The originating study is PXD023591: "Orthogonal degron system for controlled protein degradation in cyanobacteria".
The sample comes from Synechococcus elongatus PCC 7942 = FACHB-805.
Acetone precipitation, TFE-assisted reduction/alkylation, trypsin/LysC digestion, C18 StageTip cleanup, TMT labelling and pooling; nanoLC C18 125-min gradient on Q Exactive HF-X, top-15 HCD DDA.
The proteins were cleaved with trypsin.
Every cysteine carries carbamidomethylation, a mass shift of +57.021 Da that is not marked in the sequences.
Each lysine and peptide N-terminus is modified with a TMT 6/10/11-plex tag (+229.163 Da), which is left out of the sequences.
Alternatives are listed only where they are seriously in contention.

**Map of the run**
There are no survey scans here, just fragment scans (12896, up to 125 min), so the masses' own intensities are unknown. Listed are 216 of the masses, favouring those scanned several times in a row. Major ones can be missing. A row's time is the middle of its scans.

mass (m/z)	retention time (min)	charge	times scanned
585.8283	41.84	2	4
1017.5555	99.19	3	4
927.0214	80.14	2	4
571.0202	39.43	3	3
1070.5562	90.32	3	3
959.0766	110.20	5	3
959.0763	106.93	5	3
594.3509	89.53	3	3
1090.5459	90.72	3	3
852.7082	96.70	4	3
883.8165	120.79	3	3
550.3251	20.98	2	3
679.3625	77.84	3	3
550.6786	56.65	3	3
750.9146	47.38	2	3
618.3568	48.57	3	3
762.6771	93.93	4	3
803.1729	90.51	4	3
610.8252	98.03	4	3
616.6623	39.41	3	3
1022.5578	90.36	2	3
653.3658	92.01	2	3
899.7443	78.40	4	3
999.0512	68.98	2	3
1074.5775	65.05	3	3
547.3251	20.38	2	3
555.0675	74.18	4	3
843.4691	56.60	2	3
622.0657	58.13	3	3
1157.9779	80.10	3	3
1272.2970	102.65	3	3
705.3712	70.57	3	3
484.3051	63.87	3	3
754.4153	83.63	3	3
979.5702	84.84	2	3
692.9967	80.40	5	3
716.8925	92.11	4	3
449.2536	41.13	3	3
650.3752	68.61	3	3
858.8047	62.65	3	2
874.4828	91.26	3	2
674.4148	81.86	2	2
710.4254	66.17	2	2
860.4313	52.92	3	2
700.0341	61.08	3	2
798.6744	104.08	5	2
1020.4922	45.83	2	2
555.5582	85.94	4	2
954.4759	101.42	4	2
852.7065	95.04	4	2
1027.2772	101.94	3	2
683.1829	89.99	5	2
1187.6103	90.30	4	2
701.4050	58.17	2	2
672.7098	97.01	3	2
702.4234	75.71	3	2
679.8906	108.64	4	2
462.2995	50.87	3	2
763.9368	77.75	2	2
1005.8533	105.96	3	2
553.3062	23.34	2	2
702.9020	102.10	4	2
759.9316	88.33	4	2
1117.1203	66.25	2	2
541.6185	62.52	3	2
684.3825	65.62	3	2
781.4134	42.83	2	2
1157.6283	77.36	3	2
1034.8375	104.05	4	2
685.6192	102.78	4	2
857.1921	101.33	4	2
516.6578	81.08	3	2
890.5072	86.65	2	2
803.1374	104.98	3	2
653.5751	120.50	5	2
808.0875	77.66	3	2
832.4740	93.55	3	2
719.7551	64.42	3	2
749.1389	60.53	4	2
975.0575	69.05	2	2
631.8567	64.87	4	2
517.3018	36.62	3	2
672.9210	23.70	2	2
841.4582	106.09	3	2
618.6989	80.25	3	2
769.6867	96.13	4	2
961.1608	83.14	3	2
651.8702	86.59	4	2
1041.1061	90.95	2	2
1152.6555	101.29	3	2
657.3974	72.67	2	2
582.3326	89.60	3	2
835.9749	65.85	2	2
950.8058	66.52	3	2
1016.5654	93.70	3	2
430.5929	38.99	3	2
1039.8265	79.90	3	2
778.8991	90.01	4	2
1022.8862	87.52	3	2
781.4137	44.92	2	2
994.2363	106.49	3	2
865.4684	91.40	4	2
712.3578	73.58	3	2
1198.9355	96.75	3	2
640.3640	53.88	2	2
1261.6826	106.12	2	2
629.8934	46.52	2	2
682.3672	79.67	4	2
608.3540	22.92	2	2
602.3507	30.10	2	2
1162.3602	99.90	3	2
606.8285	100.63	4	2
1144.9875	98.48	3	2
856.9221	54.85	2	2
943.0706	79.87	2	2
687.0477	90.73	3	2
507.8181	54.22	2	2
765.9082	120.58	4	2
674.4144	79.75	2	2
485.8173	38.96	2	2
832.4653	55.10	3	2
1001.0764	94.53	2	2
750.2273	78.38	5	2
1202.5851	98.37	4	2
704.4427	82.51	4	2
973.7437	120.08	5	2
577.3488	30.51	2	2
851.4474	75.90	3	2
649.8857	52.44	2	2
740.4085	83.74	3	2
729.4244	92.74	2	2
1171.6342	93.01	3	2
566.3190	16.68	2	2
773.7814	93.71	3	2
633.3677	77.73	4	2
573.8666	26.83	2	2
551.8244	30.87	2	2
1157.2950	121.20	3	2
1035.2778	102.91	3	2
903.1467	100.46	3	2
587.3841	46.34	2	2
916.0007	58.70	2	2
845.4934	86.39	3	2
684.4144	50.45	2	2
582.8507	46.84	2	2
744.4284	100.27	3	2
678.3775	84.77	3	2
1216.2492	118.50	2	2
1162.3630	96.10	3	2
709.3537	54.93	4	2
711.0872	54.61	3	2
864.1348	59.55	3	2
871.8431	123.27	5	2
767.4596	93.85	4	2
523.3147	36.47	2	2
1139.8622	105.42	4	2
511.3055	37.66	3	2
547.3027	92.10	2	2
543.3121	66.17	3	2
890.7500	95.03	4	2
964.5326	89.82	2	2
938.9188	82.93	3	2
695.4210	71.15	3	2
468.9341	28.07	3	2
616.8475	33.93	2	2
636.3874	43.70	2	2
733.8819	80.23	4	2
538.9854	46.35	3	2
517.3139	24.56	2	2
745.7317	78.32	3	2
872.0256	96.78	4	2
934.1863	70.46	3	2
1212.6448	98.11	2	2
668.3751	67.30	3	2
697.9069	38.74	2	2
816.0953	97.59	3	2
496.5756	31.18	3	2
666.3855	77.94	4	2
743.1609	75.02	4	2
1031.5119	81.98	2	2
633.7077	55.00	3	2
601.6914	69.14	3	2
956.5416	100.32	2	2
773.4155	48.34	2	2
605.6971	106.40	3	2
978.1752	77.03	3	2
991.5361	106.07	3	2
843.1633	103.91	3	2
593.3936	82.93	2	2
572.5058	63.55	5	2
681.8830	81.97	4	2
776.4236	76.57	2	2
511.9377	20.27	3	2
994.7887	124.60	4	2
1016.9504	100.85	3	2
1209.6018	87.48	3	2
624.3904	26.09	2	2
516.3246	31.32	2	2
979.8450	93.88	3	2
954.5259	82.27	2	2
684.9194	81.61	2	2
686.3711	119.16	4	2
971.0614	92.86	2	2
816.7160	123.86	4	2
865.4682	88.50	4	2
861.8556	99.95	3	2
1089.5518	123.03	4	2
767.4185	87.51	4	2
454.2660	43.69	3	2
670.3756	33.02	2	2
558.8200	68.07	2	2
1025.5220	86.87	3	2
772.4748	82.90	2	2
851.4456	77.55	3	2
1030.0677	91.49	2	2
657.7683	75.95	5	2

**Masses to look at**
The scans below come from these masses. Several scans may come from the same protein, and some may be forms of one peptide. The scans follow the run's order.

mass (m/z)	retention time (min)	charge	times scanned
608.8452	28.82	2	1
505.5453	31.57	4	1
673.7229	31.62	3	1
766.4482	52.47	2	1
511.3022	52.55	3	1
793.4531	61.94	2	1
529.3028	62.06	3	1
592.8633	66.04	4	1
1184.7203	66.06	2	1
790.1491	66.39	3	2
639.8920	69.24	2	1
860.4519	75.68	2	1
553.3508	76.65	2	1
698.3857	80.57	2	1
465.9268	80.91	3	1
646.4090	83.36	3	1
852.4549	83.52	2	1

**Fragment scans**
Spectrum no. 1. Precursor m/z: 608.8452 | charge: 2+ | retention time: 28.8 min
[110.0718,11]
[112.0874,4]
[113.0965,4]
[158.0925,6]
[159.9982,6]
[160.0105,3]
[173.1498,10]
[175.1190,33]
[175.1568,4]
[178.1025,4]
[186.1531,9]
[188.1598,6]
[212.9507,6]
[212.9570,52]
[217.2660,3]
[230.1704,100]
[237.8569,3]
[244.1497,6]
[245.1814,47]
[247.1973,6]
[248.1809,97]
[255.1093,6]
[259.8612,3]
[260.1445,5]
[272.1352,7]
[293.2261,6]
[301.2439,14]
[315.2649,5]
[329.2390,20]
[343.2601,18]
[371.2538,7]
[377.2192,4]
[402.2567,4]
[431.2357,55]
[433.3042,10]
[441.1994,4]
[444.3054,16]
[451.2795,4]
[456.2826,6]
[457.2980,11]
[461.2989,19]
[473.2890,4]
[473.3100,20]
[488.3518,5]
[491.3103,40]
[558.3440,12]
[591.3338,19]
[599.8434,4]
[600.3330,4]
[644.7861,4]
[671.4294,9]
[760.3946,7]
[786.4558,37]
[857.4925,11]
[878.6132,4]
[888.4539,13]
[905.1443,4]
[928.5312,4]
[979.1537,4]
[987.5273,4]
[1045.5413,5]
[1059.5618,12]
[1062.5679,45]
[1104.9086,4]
What each peak is: 112.0874 is Imm-R-17 | 158.0925 is y1-17 | 175.1190 is y1 | 230.1704 is tag ion | 272.1352 is y2-17 | 301.2439 is a1 | 329.2390 is b1 | 431.2357 is y4 | 457.2980 is b2 | 558.3440 is b3 | 599.8434 is prec-18(2+) | 600.3330 is prec-17(2+) | 671.4294 is b4 | 760.3946 is y7 | 786.4558 is b5 | 857.4925 is b6 | 888.4539 is y8 | 928.5312 is b7
Peptide matches:
* VQTLDAANR, high

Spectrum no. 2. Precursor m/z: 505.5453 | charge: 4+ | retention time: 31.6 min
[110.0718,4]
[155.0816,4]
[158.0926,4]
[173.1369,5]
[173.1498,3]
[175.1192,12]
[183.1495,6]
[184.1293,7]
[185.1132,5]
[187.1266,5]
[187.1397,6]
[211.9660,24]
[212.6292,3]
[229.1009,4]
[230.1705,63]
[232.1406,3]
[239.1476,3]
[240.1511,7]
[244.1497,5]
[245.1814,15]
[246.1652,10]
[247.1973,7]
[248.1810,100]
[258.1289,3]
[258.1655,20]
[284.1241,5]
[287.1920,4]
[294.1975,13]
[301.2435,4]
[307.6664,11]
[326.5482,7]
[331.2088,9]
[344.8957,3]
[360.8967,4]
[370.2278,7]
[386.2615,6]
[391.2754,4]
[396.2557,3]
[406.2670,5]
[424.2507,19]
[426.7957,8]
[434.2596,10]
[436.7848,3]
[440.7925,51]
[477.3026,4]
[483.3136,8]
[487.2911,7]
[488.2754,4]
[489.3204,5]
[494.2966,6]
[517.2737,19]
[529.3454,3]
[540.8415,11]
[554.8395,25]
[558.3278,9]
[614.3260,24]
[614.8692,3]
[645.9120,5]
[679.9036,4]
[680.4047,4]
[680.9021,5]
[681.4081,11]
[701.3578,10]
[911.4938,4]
What each peak is: 110.0718 is Imm-H | 158.0926 is y1-17 | 175.1192 is y1 | 212.6292 is b2(2+) | 230.1705 is tag ion | 232.1406 is y2 | 284.1241 is internal-PGE | 287.1920 is b1 | 294.1975 is b4(3+) | 307.6664 is y6(2+) | 326.5482 is b5(3+) | 331.2088 is y3 | 370.2278 is b6(3+) | 396.2557 is a2 | 424.2507 is b2 | 440.7925 is b4(2+) | 489.3204 is b5(2+) | 517.2737 is y5 | 554.8395 is b6(2+) | 614.3260 is y6 | 701.3578 is y7 | 911.4938 is y9
Peptide matches:
* GHVKPMPLSPGEVGR, high

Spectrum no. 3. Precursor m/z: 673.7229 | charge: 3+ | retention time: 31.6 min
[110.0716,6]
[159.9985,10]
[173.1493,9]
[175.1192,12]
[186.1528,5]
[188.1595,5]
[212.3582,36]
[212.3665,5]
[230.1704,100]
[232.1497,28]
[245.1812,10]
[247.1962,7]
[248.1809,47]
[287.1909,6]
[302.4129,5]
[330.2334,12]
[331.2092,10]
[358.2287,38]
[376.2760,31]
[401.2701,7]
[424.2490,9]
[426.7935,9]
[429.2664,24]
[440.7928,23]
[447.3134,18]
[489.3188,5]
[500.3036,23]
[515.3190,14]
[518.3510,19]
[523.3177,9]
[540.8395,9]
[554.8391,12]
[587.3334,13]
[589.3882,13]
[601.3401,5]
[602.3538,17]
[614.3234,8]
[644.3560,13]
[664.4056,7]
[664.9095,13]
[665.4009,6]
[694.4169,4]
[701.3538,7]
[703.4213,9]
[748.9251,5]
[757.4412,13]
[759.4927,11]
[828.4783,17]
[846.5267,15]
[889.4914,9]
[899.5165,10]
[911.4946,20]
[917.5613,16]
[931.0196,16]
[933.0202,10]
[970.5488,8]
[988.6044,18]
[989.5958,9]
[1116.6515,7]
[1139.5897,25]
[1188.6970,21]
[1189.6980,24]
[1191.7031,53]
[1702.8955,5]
Same neutral mass as scan 2, in a different charge state and at about the same time. Shared peaks include that scan's b4(2+), b5(2+), b6(2+), y1, y3, y6, y7 and y9.
What each peak is: 110.0716 is Imm-H | 175.1192 is y1 | 230.1704 is tag ion | 287.1909 is b1 | 331.2092 is y3 | 424.2490 is b2 | 440.7928 is b4(2+) | 489.3188 is b5(2+) | 523.3177 is b3 | 554.8391 is b6(2+) | 614.3234 is y6 | 694.4169 is b9-18(2+) | 701.3538 is y7 | 703.4213 is b9(2+) | 748.9251 is y12(2+) | 911.4946 is y9 | 1139.5897 is y11 | 1188.6970 is b7-17 | 1189.6980 is b7-17 M+1
Peptide matches:
* GHVKPMPLSPGEVGR, high
Likely interfering peptide: QAASGLAAAK, 2+, precursor 673.41. Ions: 376.2760 is y1 | 429.2664 is b2 | 447.3134 is y2 | 500.3036 is b3 | 518.3510 is y3 | 587.3334 is b4 | 589.3882 is y4 | 644.3560 is b5 | 757.4412 is b6 | 759.4927 is y6 | 828.4783 is b7 | 846.5267 is y7 | 899.5165 is b8 | 917.5613 is y8 | 970.5488 is b9 | 988.6044 is y9

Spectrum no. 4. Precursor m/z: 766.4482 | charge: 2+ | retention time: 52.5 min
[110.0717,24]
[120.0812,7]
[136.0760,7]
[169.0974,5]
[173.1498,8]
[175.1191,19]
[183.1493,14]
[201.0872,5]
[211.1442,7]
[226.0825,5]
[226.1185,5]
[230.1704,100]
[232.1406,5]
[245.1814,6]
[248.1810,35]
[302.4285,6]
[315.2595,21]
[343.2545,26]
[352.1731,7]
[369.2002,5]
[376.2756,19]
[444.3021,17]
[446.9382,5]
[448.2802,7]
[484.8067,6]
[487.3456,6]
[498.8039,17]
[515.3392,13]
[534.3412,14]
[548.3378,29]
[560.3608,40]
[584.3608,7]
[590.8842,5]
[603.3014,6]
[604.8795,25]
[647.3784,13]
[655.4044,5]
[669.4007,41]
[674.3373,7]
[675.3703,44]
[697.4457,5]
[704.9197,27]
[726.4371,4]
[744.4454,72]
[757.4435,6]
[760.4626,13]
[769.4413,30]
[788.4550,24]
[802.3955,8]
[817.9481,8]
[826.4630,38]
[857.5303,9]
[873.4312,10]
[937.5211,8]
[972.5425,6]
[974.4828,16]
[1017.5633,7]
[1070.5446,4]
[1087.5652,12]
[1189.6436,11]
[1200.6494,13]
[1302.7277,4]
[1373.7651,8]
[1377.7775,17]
What each peak is: 230.1704 is tag ion | 315.2595 is a1 | 343.2545 is b1 | 376.2756 is y1 | 444.3021 is b2 | 487.3456 is a3 | 515.3392 is b3 | 560.3608 is y3 | 647.3784 is a4 | 675.3703 is b4 | 726.4371 is y5-18 | 744.4454 is y5 | 757.4435 is prec-18(2+) | 760.4626 is a5 | 788.4550 is b5 | 857.5303 is y6 | 972.5425 is b7 | 1017.5633 is y7 | 1189.6436 is y9
Peptide matches:
* ITACLPSPSK, high

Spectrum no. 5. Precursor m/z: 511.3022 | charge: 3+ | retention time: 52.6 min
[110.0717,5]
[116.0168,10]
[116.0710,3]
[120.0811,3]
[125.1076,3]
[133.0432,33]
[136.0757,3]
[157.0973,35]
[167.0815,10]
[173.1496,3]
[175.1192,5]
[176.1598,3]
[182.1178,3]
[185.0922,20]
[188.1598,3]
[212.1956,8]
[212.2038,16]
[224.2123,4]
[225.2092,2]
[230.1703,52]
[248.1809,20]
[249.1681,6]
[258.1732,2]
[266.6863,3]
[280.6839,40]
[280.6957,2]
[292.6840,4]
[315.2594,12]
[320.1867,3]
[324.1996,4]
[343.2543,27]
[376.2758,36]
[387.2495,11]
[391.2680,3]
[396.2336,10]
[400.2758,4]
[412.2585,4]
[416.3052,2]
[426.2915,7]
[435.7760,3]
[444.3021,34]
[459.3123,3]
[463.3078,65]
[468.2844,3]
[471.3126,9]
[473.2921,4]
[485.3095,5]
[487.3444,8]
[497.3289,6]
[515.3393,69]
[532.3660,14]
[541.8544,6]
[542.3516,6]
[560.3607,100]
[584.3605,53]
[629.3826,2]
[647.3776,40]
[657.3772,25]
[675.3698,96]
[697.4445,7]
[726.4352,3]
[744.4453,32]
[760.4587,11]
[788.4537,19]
Same neutral mass as scan 4, at another charge and at about the same time. Shared peaks include scan 4's b1, b2, b3, b4, b5, y1, y3 and y5.
What each peak is: 133.0432 is Imm-C(cam) | 157.0973 is internal-PS-28 | 167.0815 is internal-PS-18 | 185.0922 is internal-PS | 230.1703 is tag ion | 280.6839 is y3(2+) | 315.2594 is a1 | 324.1996 is y4(2+) | 343.2543 is b1 | 376.2758 is y1 | 416.3052 is a2 | 426.2915 is b2-18 | 444.3021 is b2 | 463.3078 is y2 | 487.3444 is a3 | 497.3289 is b3-18 | 515.3393 is b3 | 542.3516 is y3-18 | 560.3607 is y3 | 629.3826 is y4-18 | 647.3776 is a4 | 675.3698 is b4 | 726.4352 is y5-18 | 744.4453 is y5 | 760.4587 is a5 | 788.4537 is b5
Peptide matches:
* ITACLPSPSK, high

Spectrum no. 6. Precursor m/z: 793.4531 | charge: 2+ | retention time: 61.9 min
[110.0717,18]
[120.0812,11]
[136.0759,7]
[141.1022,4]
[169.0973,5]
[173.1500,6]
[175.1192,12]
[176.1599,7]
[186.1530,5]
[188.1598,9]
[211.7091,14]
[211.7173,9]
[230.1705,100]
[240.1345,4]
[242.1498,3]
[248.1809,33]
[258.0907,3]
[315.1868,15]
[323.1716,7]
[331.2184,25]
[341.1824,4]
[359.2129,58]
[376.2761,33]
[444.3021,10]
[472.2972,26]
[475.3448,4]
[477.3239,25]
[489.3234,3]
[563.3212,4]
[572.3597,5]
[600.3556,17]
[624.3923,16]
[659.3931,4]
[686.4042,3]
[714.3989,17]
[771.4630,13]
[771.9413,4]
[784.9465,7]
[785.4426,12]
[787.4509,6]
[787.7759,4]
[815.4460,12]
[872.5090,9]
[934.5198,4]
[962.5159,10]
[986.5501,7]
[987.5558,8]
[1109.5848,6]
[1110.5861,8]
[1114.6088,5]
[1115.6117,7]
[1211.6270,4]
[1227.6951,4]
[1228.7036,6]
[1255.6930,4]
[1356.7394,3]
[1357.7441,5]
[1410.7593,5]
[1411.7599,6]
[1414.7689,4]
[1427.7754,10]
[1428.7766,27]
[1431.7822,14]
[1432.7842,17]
What each peak is: 120.0812 is Imm-F | 230.1705 is tag ion | 242.1498 is internal-LQ | 331.2184 is a1 | 359.2129 is b1 | 376.2761 is y1 | 444.3021 is a2 | 472.2972 is b2 | 477.3239 is y2 | 572.3597 is a3 | 600.3556 is b3 | 624.3923 is y3 | 686.4042 is a4 | 714.3989 is b4 | 771.4630 is y4 | 784.9465 is prec-17(2+) | 785.4426 is prec-17(2+) M+1 | 787.4509 is a5 | 815.4460 is b5 | 872.5090 is y5 | 934.5198 is a6 | 962.5159 is b6 | 986.5501 is y6 | 987.5558 is y6 M+1 | 1109.5848 is b7 | 1114.6088 is y7 | 1227.6951 is y8
Peptide matches:
* ELQNTFFTK, high

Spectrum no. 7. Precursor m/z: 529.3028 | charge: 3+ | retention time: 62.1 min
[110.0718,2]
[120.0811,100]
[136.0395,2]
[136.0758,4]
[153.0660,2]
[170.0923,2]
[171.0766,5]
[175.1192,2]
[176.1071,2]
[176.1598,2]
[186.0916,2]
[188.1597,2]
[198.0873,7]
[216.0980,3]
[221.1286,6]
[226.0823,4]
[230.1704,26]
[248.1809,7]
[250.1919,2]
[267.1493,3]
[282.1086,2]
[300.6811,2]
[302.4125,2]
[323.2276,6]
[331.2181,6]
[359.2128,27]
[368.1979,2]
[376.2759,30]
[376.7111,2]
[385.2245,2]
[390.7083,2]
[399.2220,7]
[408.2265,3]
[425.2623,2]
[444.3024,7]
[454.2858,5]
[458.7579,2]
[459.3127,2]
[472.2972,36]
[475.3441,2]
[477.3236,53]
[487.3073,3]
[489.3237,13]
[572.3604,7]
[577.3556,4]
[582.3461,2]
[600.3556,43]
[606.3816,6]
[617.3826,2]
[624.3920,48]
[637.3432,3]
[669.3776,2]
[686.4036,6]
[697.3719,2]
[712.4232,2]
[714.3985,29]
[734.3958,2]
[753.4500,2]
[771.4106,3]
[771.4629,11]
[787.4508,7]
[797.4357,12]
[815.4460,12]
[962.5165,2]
Same neutral mass as scan 6, in a different charge state and at about the same time. Recurring here: scan 6's b3, b4, b5, b6, y1, y2, y3 and y4.
What each peak is: 120.0811 is Imm-F | 198.0873 is internal-NT-18 | 216.0980 is internal-NT | 230.1704 is tag ion | 331.2181 is a1 | 359.2128 is b1 | 376.2759 is y1 | 444.3024 is a2 | 454.2858 is b2-18 | 459.3127 is y2-18 | 472.2972 is b2 | 477.3236 is y2 | 572.3604 is a3 | 582.3461 is b3-18 | 600.3556 is b3 | 606.3816 is y3-18 | 624.3920 is y3 | 686.4036 is a4 | 697.3719 is b4-17 | 714.3985 is b4 | 753.4500 is y4-18 | 771.4629 is y4 | 787.4508 is a5 | 797.4357 is b5-18 | 815.4460 is b5 | 962.5165 is b6
Peptide matches:
* ELQNTFFTK, high

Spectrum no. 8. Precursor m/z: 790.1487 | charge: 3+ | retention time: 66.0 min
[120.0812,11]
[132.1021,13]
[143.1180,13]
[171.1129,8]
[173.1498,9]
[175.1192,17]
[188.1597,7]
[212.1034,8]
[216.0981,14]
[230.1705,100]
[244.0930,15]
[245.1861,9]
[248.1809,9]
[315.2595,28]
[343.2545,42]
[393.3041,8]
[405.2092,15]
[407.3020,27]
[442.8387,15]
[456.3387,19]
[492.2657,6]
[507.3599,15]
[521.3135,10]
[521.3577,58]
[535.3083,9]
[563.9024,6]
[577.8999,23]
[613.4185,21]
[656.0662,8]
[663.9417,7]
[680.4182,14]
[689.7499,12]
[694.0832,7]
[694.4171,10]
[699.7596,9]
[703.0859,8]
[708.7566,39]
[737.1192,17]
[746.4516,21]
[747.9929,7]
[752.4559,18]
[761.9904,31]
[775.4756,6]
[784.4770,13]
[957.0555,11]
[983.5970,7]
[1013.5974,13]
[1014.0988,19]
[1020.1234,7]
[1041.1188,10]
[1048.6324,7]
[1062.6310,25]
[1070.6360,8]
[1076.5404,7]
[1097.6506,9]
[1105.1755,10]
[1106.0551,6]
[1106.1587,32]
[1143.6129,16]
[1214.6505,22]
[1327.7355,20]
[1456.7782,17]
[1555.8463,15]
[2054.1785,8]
What each peak is: 132.1021 is y1 | 143.1180 is internal-GL-28 | 171.1129 is internal-GL | 212.1034 is internal-PN | 216.0981 is internal-NT | 230.1705 is tag ion | 245.1861 is y2 | 315.2595 is a1 | 343.2545 is b1 | 407.3020 is b3(2+) | 456.3387 is b2 | 521.3577 is b5(2+) | 577.8999 is b6(2+) | 613.4185 is b7(2+) | 663.9417 is b8(2+) | 761.9904 is b10-17(2+) | 784.4770 is prec-17(3+) | 957.0555 is y16(2+) | 983.5970 is b14(2+) | 1013.5974 is y17(2+) | 1014.0988 is y17(2+) M+1 | 1062.6310 is b16(2+) | 1143.6129 is y11 | 1214.6505 is y12 | 1327.7355 is y13 | 1456.7782 is y14 | 1555.8463 is y15
Peptide matches:
* IIKVELATGRPNTNTGLL, high

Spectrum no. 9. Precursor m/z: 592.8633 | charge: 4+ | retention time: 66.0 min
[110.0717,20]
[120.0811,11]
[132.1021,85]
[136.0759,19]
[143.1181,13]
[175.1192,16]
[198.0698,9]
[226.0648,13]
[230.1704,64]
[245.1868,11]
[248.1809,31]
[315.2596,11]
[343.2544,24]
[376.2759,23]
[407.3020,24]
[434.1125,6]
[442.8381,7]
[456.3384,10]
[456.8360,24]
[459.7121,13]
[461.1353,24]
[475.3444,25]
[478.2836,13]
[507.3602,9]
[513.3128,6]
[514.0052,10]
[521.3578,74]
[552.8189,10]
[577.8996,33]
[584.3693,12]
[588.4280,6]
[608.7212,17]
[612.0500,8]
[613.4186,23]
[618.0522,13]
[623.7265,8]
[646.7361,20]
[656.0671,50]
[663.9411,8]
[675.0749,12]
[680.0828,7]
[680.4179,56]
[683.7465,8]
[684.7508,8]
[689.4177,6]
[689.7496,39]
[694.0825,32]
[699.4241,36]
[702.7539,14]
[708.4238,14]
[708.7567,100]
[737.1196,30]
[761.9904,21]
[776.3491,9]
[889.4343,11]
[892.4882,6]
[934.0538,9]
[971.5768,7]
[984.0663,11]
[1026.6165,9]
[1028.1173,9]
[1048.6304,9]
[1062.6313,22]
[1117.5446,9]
The same neutral mass as scan 8, in a different charge state and at about the same time. Shared peaks include that scan's b3(2+), b5(2+), b6(2+), b7(2+), b8(2+), b16(2+), y1 and y2.
What each peak is: 132.1021 is y1 | 230.1704 is tag ion | 245.1868 is y2 | 315.2596 is a1 | 343.2544 is b1 | 407.3020 is b3(2+) | 456.3384 is b2 | 456.8360 is b4(2+) | 514.0052 is b10(3+) | 521.3578 is b5(2+) | 577.8996 is b6(2+) | 584.3693 is b12(3+) | 613.4186 is b7(2+) | 618.0522 is b13(3+) | 656.0671 is b14(3+) | 663.9411 is b8(2+) | 689.7496 is b15(3+) | 708.7567 is b16(3+) | 761.9904 is b10-17(2+) | 1062.6313 is b16(2+)
Peptide matches:
* IIKVELATGRPNTNTGLL, high

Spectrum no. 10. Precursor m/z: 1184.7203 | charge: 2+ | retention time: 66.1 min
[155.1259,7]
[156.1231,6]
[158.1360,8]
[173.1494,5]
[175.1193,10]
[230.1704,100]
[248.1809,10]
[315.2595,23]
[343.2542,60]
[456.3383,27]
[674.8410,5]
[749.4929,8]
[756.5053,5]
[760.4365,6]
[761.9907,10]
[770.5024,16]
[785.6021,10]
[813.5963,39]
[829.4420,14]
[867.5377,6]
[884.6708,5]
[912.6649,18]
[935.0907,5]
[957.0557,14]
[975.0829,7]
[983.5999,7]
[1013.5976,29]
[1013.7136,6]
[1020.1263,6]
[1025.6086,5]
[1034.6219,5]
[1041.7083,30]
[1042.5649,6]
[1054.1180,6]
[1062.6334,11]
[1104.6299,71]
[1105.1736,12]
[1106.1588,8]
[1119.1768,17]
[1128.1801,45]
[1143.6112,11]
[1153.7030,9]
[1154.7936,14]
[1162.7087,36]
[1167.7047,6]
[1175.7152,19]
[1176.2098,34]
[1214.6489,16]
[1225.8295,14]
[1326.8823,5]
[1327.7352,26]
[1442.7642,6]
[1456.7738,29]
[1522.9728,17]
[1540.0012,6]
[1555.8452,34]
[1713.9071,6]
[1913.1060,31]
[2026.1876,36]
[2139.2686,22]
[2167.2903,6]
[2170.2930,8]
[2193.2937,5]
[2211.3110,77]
The same neutral mass as scan 8, at another charge and at about the same time. Recurring here: scan 8's b16(2+), y11, y12, y13, y14, y15, y16(2+) and y17(2+).
What each peak is: 230.1704 is tag ion | 315.2595 is a1 | 343.2542 is b1 | 456.3383 is b2 | 761.9907 is b10-17(2+) | 770.5024 is b10(2+) | 785.6021 is a3 | 813.5963 is b3 | 829.4420 is y8 | 867.5377 is b12-17(2+) | 884.6708 is a4 | 912.6649 is b4 | 957.0557 is y16(2+) | 975.0829 is b14-17(2+) | 983.5999 is b14(2+) | 1013.5976 is y17(2+) | 1013.7136 is a5 | 1025.6086 is b15-17(2+) | 1041.7083 is b5 | 1042.5649 is y10 | 1054.1180 is b16-17(2+) | 1062.6334 is b16(2+) | 1119.1768 is b17(2+) | 1143.6112 is y11 | 1154.7936 is b6 | 1175.7152 is prec-18(2+) | 1176.2098 is prec-17(2+) | 1214.6489 is y12 | 1225.8295 is b7 | 1326.8823 is b8 | 1327.7352 is y13 | 1456.7738 is y14 | 1522.9728 is b10-17 | 1540.0012 is b10 | 1555.8452 is y15 | 1913.1060 is y16 | 2026.1876 is y17
Peptide matches:
* IIKVELATGRPNTNTGLL, high

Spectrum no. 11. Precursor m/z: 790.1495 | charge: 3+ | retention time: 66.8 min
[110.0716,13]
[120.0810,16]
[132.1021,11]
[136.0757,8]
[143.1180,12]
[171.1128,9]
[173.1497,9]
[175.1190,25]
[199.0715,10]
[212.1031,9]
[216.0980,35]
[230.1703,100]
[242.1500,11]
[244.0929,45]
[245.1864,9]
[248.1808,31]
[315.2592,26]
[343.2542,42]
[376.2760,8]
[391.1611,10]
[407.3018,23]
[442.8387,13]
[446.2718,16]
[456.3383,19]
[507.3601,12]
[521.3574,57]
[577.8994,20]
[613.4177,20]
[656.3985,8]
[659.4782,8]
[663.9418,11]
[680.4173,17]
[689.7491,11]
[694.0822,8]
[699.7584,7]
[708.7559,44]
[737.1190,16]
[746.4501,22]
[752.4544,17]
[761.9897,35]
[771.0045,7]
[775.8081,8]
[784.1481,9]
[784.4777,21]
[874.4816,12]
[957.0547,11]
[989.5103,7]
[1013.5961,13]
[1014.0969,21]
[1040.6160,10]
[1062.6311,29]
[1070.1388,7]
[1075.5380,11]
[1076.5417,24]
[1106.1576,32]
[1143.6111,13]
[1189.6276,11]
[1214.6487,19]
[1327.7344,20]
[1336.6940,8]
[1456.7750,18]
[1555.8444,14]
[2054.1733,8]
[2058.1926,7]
The same neutral mass as scan 10, at another charge. Recurring here: scan 10's b16(2+), y11, y12, y13, y14, y15, y16(2+) and y17(2+).
What each peak is: 132.1021 is y1 | 230.1703 is tag ion | 245.1864 is y2 | 315.2592 is a1 | 343.2542 is b1 | 407.3018 is b3(2+) | 456.3383 is b2 | 521.3574 is b5(2+) | 577.8994 is b6(2+) | 613.4177 is b7(2+) | 663.9418 is b8(2+) | 761.9897 is b10-17(2+) | 784.1481 is prec-18(3+) | 784.4777 is prec-17(3+) | 957.0547 is y16(2+) | 1013.5961 is y17(2+) | 1014.0969 is y17(2+) M+1 | 1062.6311 is b16(2+) | 1143.6111 is y11 | 1214.6487 is y12 | 1327.7344 is y13 | 1456.7750 is y14 | 1555.8444 is y15
Peptide matches:
* IIKVELATGRPNTNTGLL, high

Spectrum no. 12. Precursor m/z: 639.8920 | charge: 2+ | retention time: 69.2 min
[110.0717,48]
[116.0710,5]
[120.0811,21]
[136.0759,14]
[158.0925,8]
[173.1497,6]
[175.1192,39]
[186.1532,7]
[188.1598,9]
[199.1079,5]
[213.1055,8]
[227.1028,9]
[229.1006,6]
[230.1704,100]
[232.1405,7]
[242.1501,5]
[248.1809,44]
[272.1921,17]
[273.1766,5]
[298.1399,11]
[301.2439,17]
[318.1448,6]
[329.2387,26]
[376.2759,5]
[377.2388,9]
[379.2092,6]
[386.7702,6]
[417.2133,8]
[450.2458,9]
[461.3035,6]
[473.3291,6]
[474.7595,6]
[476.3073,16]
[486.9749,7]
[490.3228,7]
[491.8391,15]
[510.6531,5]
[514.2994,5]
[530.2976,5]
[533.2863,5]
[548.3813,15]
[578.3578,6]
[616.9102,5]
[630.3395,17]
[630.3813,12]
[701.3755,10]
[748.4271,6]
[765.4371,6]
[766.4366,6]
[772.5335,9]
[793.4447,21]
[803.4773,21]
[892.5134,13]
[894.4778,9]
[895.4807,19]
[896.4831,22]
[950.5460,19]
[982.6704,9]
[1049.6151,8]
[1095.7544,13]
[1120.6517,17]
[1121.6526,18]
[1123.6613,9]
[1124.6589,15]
What each peak is: 120.0811 is Imm-F | 136.0759 is Imm-Y | 158.0925 is y1-17 | 175.1192 is y1 | 230.1704 is tag ion | 301.2439 is a1 | 318.1448 is internal-PGY | 329.2387 is b1 | 417.2133 is internal-PGYV | 476.3073 is b2 | 530.2976 is internal-PGYVL | 630.3813 is b4 | 793.4447 is b5 | 803.4773 is y7 | 892.5134 is b6 | 950.5460 is y8
Peptide matches:
* VFPGYVLVR, high

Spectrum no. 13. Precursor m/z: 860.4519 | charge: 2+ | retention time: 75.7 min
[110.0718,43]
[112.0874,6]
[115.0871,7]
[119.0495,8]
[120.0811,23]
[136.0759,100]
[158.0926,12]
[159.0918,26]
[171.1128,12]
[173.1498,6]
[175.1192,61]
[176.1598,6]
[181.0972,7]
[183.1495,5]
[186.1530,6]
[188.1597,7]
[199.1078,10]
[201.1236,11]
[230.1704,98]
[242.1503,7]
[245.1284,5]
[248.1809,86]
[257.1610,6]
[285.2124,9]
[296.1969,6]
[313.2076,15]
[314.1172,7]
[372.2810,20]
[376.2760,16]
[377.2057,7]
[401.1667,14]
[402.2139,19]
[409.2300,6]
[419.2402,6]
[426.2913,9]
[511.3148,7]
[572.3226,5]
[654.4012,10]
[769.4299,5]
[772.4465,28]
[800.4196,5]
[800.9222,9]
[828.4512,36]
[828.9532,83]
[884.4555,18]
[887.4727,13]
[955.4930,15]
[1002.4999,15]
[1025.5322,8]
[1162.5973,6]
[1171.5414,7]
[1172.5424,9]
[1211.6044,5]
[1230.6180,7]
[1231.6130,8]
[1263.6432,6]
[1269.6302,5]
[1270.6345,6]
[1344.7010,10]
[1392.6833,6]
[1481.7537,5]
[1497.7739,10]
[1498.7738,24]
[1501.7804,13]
What each peak is: 112.0874 is Imm-R-17 | 158.0926 is y1-17 | 159.0918 is Imm-W | 175.1192 is y1 | 230.1704 is tag ion | 257.1610 is y2-17 | 377.2057 is b1 | 426.2913 is b2-64 | 654.4012 is b4-64 | 769.4299 is b5-64 | 772.4465 is y6 | 828.4512 is prec-64(2+) | 884.4555 is b6-64 | 887.4727 is y7 | 955.4930 is b7-64 | 1002.4999 is y8 | 1230.6180 is y10 | 1231.6130 is y10 M+1 | 1269.6302 is b9-64 | 1270.6345 is b9-64 M+1
Peptide matches:
* M[Oxidation]ILDDDAWQIVR, high

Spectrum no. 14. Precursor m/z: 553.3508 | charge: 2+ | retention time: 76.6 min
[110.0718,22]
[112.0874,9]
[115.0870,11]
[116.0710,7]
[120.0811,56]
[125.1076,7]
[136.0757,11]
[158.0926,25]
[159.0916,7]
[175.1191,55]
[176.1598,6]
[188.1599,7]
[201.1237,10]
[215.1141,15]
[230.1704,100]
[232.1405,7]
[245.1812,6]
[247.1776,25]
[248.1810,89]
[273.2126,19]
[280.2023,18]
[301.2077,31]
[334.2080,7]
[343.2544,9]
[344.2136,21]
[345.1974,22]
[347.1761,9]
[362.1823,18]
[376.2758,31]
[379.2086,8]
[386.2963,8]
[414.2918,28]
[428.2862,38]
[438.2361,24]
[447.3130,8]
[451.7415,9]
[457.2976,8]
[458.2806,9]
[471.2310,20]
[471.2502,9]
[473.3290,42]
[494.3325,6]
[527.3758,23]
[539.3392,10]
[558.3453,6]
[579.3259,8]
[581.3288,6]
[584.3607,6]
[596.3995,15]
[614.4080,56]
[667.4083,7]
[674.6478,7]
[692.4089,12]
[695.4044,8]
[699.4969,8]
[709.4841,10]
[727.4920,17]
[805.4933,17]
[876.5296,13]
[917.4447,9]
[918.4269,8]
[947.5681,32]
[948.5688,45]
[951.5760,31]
What each peak is: 112.0874 is Imm-R-17 | 120.0811 is Imm-F | 158.0926 is y1-17 | 175.1191 is y1 | 215.1141 is y2-17 | 230.1704 is tag ion | 232.1405 is y2 | 273.2126 is a1 | 301.2077 is b1 | 362.1823 is y3-17 | 379.2086 is y3 | 386.2963 is a2 | 414.2918 is b2 | 527.3758 is b3 | 579.3259 is y5 | 596.3995 is b4-18 | 614.4080 is b4 | 692.4089 is y6 | 699.4969 is a5 | 709.4841 is b5-18 | 727.4920 is b5 | 805.4933 is y7
Peptide matches:
* ALLSIFGR, high

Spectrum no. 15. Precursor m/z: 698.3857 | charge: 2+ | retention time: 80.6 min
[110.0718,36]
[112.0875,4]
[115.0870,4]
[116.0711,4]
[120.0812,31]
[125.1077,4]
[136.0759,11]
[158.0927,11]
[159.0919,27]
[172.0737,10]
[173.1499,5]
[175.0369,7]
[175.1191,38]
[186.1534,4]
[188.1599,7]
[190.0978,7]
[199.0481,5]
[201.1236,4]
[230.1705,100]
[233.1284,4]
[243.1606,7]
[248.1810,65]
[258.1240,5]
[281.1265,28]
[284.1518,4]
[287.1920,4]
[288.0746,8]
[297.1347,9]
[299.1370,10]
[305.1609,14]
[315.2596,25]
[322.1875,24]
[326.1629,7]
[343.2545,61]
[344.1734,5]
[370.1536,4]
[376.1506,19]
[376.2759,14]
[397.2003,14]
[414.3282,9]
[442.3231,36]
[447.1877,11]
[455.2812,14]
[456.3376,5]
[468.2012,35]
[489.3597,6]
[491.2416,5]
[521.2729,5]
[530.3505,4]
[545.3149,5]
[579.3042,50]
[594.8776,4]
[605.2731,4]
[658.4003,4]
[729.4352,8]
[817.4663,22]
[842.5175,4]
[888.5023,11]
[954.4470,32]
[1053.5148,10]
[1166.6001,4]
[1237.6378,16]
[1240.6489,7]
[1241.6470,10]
What each peak is: 112.0875 is Imm-R-17 | 120.0812 is Imm-F | 136.0759 is Imm-Y | 158.0927 is y1-17 | 159.0919 is Imm-W | 175.1191 is y1 | 230.1705 is tag ion | 258.1240 is internal-AW | 305.1609 is y2-17 | 315.2596 is a1 | 322.1875 is y2 | 343.2545 is b1 | 376.1506 is internal-PYD | 414.3282 is a2 | 442.3231 is b2 | 447.1877 is internal-PYDA | 491.2416 is y3-17 | 579.3042 is y4 | 817.4663 is b5 | 888.5023 is b6 | 954.4470 is y7 | 1053.5148 is y8
Peptide matches:
* LVPYDAWFR, high

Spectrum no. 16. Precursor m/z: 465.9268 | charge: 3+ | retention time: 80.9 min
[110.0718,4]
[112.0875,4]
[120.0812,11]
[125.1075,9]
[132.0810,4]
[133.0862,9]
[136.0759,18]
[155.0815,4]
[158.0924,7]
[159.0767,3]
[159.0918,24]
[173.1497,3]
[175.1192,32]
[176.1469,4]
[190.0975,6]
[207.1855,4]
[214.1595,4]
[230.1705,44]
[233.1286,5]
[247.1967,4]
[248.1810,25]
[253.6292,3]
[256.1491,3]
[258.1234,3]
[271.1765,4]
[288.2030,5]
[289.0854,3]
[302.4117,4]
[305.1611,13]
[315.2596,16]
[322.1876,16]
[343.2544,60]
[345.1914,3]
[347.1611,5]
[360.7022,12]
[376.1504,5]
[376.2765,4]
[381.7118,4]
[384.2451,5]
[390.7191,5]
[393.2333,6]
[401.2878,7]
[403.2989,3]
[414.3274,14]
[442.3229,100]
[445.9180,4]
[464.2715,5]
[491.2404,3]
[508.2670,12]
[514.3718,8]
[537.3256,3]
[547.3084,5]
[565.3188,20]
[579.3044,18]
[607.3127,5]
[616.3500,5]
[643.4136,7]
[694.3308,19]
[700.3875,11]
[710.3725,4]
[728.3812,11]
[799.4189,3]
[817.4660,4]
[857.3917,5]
The same neutral mass as scan 15, at another charge and at about the same time. The peaks in common include scan 15's b1, b2, b5, y1, y2 and y4.
What each peak is: 112.0875 is Imm-R-17 | 120.0812 is Imm-F | 136.0759 is Imm-Y | 158.0924 is y1-17 | 159.0918 is Imm-W | 175.1192 is y1 | 230.1705 is tag ion | 258.1234 is internal-AW | 305.1611 is y2-17 | 315.2596 is a1 | 322.1876 is y2 | 343.2544 is b1 | 376.1504 is internal-PYD | 414.3274 is a2 | 442.3229 is b2 | 491.2404 is y3-17 | 508.2670 is y3 | 579.3044 is y4 | 694.3308 is y5 | 817.4660 is b5 | 857.3917 is y6
Peptide matches:
* LVPYDAWFR, high

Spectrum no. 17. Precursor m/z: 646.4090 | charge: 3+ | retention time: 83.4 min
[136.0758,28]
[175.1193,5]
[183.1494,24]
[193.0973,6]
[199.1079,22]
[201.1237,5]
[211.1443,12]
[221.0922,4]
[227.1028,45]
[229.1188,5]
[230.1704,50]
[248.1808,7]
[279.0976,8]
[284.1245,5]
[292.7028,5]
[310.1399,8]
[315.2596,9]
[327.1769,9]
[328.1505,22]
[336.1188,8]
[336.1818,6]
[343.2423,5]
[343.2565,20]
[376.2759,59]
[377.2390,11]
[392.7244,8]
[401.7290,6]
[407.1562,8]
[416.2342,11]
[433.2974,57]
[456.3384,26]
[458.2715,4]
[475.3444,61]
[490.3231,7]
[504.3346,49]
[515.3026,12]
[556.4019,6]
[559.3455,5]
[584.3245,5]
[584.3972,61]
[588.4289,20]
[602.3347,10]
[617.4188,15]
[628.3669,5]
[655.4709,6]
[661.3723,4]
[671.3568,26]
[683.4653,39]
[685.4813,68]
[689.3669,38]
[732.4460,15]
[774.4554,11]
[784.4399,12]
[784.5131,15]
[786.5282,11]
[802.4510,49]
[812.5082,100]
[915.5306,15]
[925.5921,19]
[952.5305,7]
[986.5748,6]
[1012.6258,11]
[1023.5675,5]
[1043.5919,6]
What each peak is: 183.1494 is internal-IP-28 | 199.1079 is internal-TP | 201.1237 is internal-VE-28 | 211.1443 is internal-IP | 227.1028 is internal-PE | 229.1188 is internal-VE | 230.1704 is tag ion | 310.1399 is internal-PET-18 | 315.2596 is a1 | 328.1505 is internal-PET | 343.2423 is y4(2+) | 343.2565 is b1 | 376.2759 is y1 | 456.3384 is b2 | 475.3444 is y2 | 556.4019 is a3 | 584.3972 is b3 | 588.4289 is y3 | 655.4709 is a4 | 683.4653 is b4 | 685.4813 is y4 | 784.5131 is a5 | 786.5282 is y5 | 812.5082 is b5 | 925.5921 is b6 | 1012.6258 is y7
Peptide matches:
* ILQVEIPETPIVK, high

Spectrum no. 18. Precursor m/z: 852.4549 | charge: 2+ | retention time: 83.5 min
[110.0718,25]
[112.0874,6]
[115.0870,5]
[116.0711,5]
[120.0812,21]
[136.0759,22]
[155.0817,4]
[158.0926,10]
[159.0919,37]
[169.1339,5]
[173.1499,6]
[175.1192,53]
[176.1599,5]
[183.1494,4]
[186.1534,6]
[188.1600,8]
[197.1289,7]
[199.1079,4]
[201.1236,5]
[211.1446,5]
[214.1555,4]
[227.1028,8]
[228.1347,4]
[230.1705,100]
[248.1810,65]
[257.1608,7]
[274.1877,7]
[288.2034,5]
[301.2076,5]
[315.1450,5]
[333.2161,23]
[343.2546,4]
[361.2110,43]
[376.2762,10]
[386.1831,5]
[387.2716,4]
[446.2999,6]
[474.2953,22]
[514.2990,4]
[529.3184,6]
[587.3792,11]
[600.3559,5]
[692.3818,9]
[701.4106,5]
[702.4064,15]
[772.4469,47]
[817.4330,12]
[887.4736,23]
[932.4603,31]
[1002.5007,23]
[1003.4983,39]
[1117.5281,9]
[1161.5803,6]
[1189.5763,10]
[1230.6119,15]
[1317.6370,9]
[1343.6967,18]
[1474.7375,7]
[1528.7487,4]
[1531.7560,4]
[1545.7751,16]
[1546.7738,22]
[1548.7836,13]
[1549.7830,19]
Against scan 13, this peptide measures about 15.99 Da lighter. Recurring here: that scan's y1, y6, y7, y8 and y10. Moved by the same mass: scan 13's b1 to 361.2110.
What each peak is: 112.0874 is Imm-R-17 | 158.0926 is y1-17 | 159.0919 is Imm-W | 175.1192 is y1 | 230.1705 is tag ion | 257.1608 is y2-17 | 274.1877 is y2 | 315.1450 is internal-WQ | 333.2161 is a1 | 361.2110 is b1 | 386.1831 is internal-AWQ | 387.2716 is y3 | 446.2999 is a2 | 474.2953 is b2 | 587.3792 is b3 | 701.4106 is y5 | 702.4064 is b4 | 772.4469 is y6 | 817.4330 is b5 | 887.4736 is y7 | 932.4603 is b6 | 1002.5007 is y8 | 1003.4983 is b7 | 1117.5281 is y9 | 1161.5803 is a8 | 1189.5763 is b8 | 1230.6119 is y10 | 1317.6370 is b9 | 1343.6967 is y11
Peptide matches:
* MILDDDAWQIVR, high

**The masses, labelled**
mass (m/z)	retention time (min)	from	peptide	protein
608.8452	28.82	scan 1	VQTLDAANR	nusG
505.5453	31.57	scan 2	GHVKPMPLSPGEVGR	nusG
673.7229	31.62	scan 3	GHVKPMPLSPGEVGR	nusG
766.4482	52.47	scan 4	ITACLPSPSK	apcC
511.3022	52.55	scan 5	ITACLPSPSK	apcC
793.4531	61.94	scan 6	ELQNTFFTK	apcC
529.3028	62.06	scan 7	ELQNTFFTK	apcC
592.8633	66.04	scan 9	IIKVELATGRPNTNTGLL	apcC
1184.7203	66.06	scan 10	IIKVELATGRPNTNTGLL	apcC
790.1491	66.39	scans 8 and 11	IIKVELATGRPNTNTGLL	apcC
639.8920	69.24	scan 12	VFPGYVLVR	nusG
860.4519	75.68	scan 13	M[Oxidation]ILDDDAWQIVR	nusG
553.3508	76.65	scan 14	ALLSIFGR	nusG
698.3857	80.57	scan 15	LVPYDAWFR	apcC
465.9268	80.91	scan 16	LVPYDAWFR	apcC
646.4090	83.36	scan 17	ILQVEIPETPIVK	nusG
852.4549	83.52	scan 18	MILDDDAWQIVR	nusG

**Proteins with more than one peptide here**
- Scans 1, 2, 3, 12, 13, 14, 17 and 18: 6 peptides of Transcription termination/antitermination protein NusG (nusG, Q31QK2). These scans cover residues 44-65, 79-99, 121-135 and 183-190 of its 205 residues.
- Scans 4, 5, 6, 7, 8, 9, 10, 11, 15 and 16: 4 peptides of Phycobilisome 7.8 kDa linker polypeptide, allophycocyanin-associated, core (apcC, P06114). These scans cover residues 6-15, 21-38 and 50-67 of its 67 residues.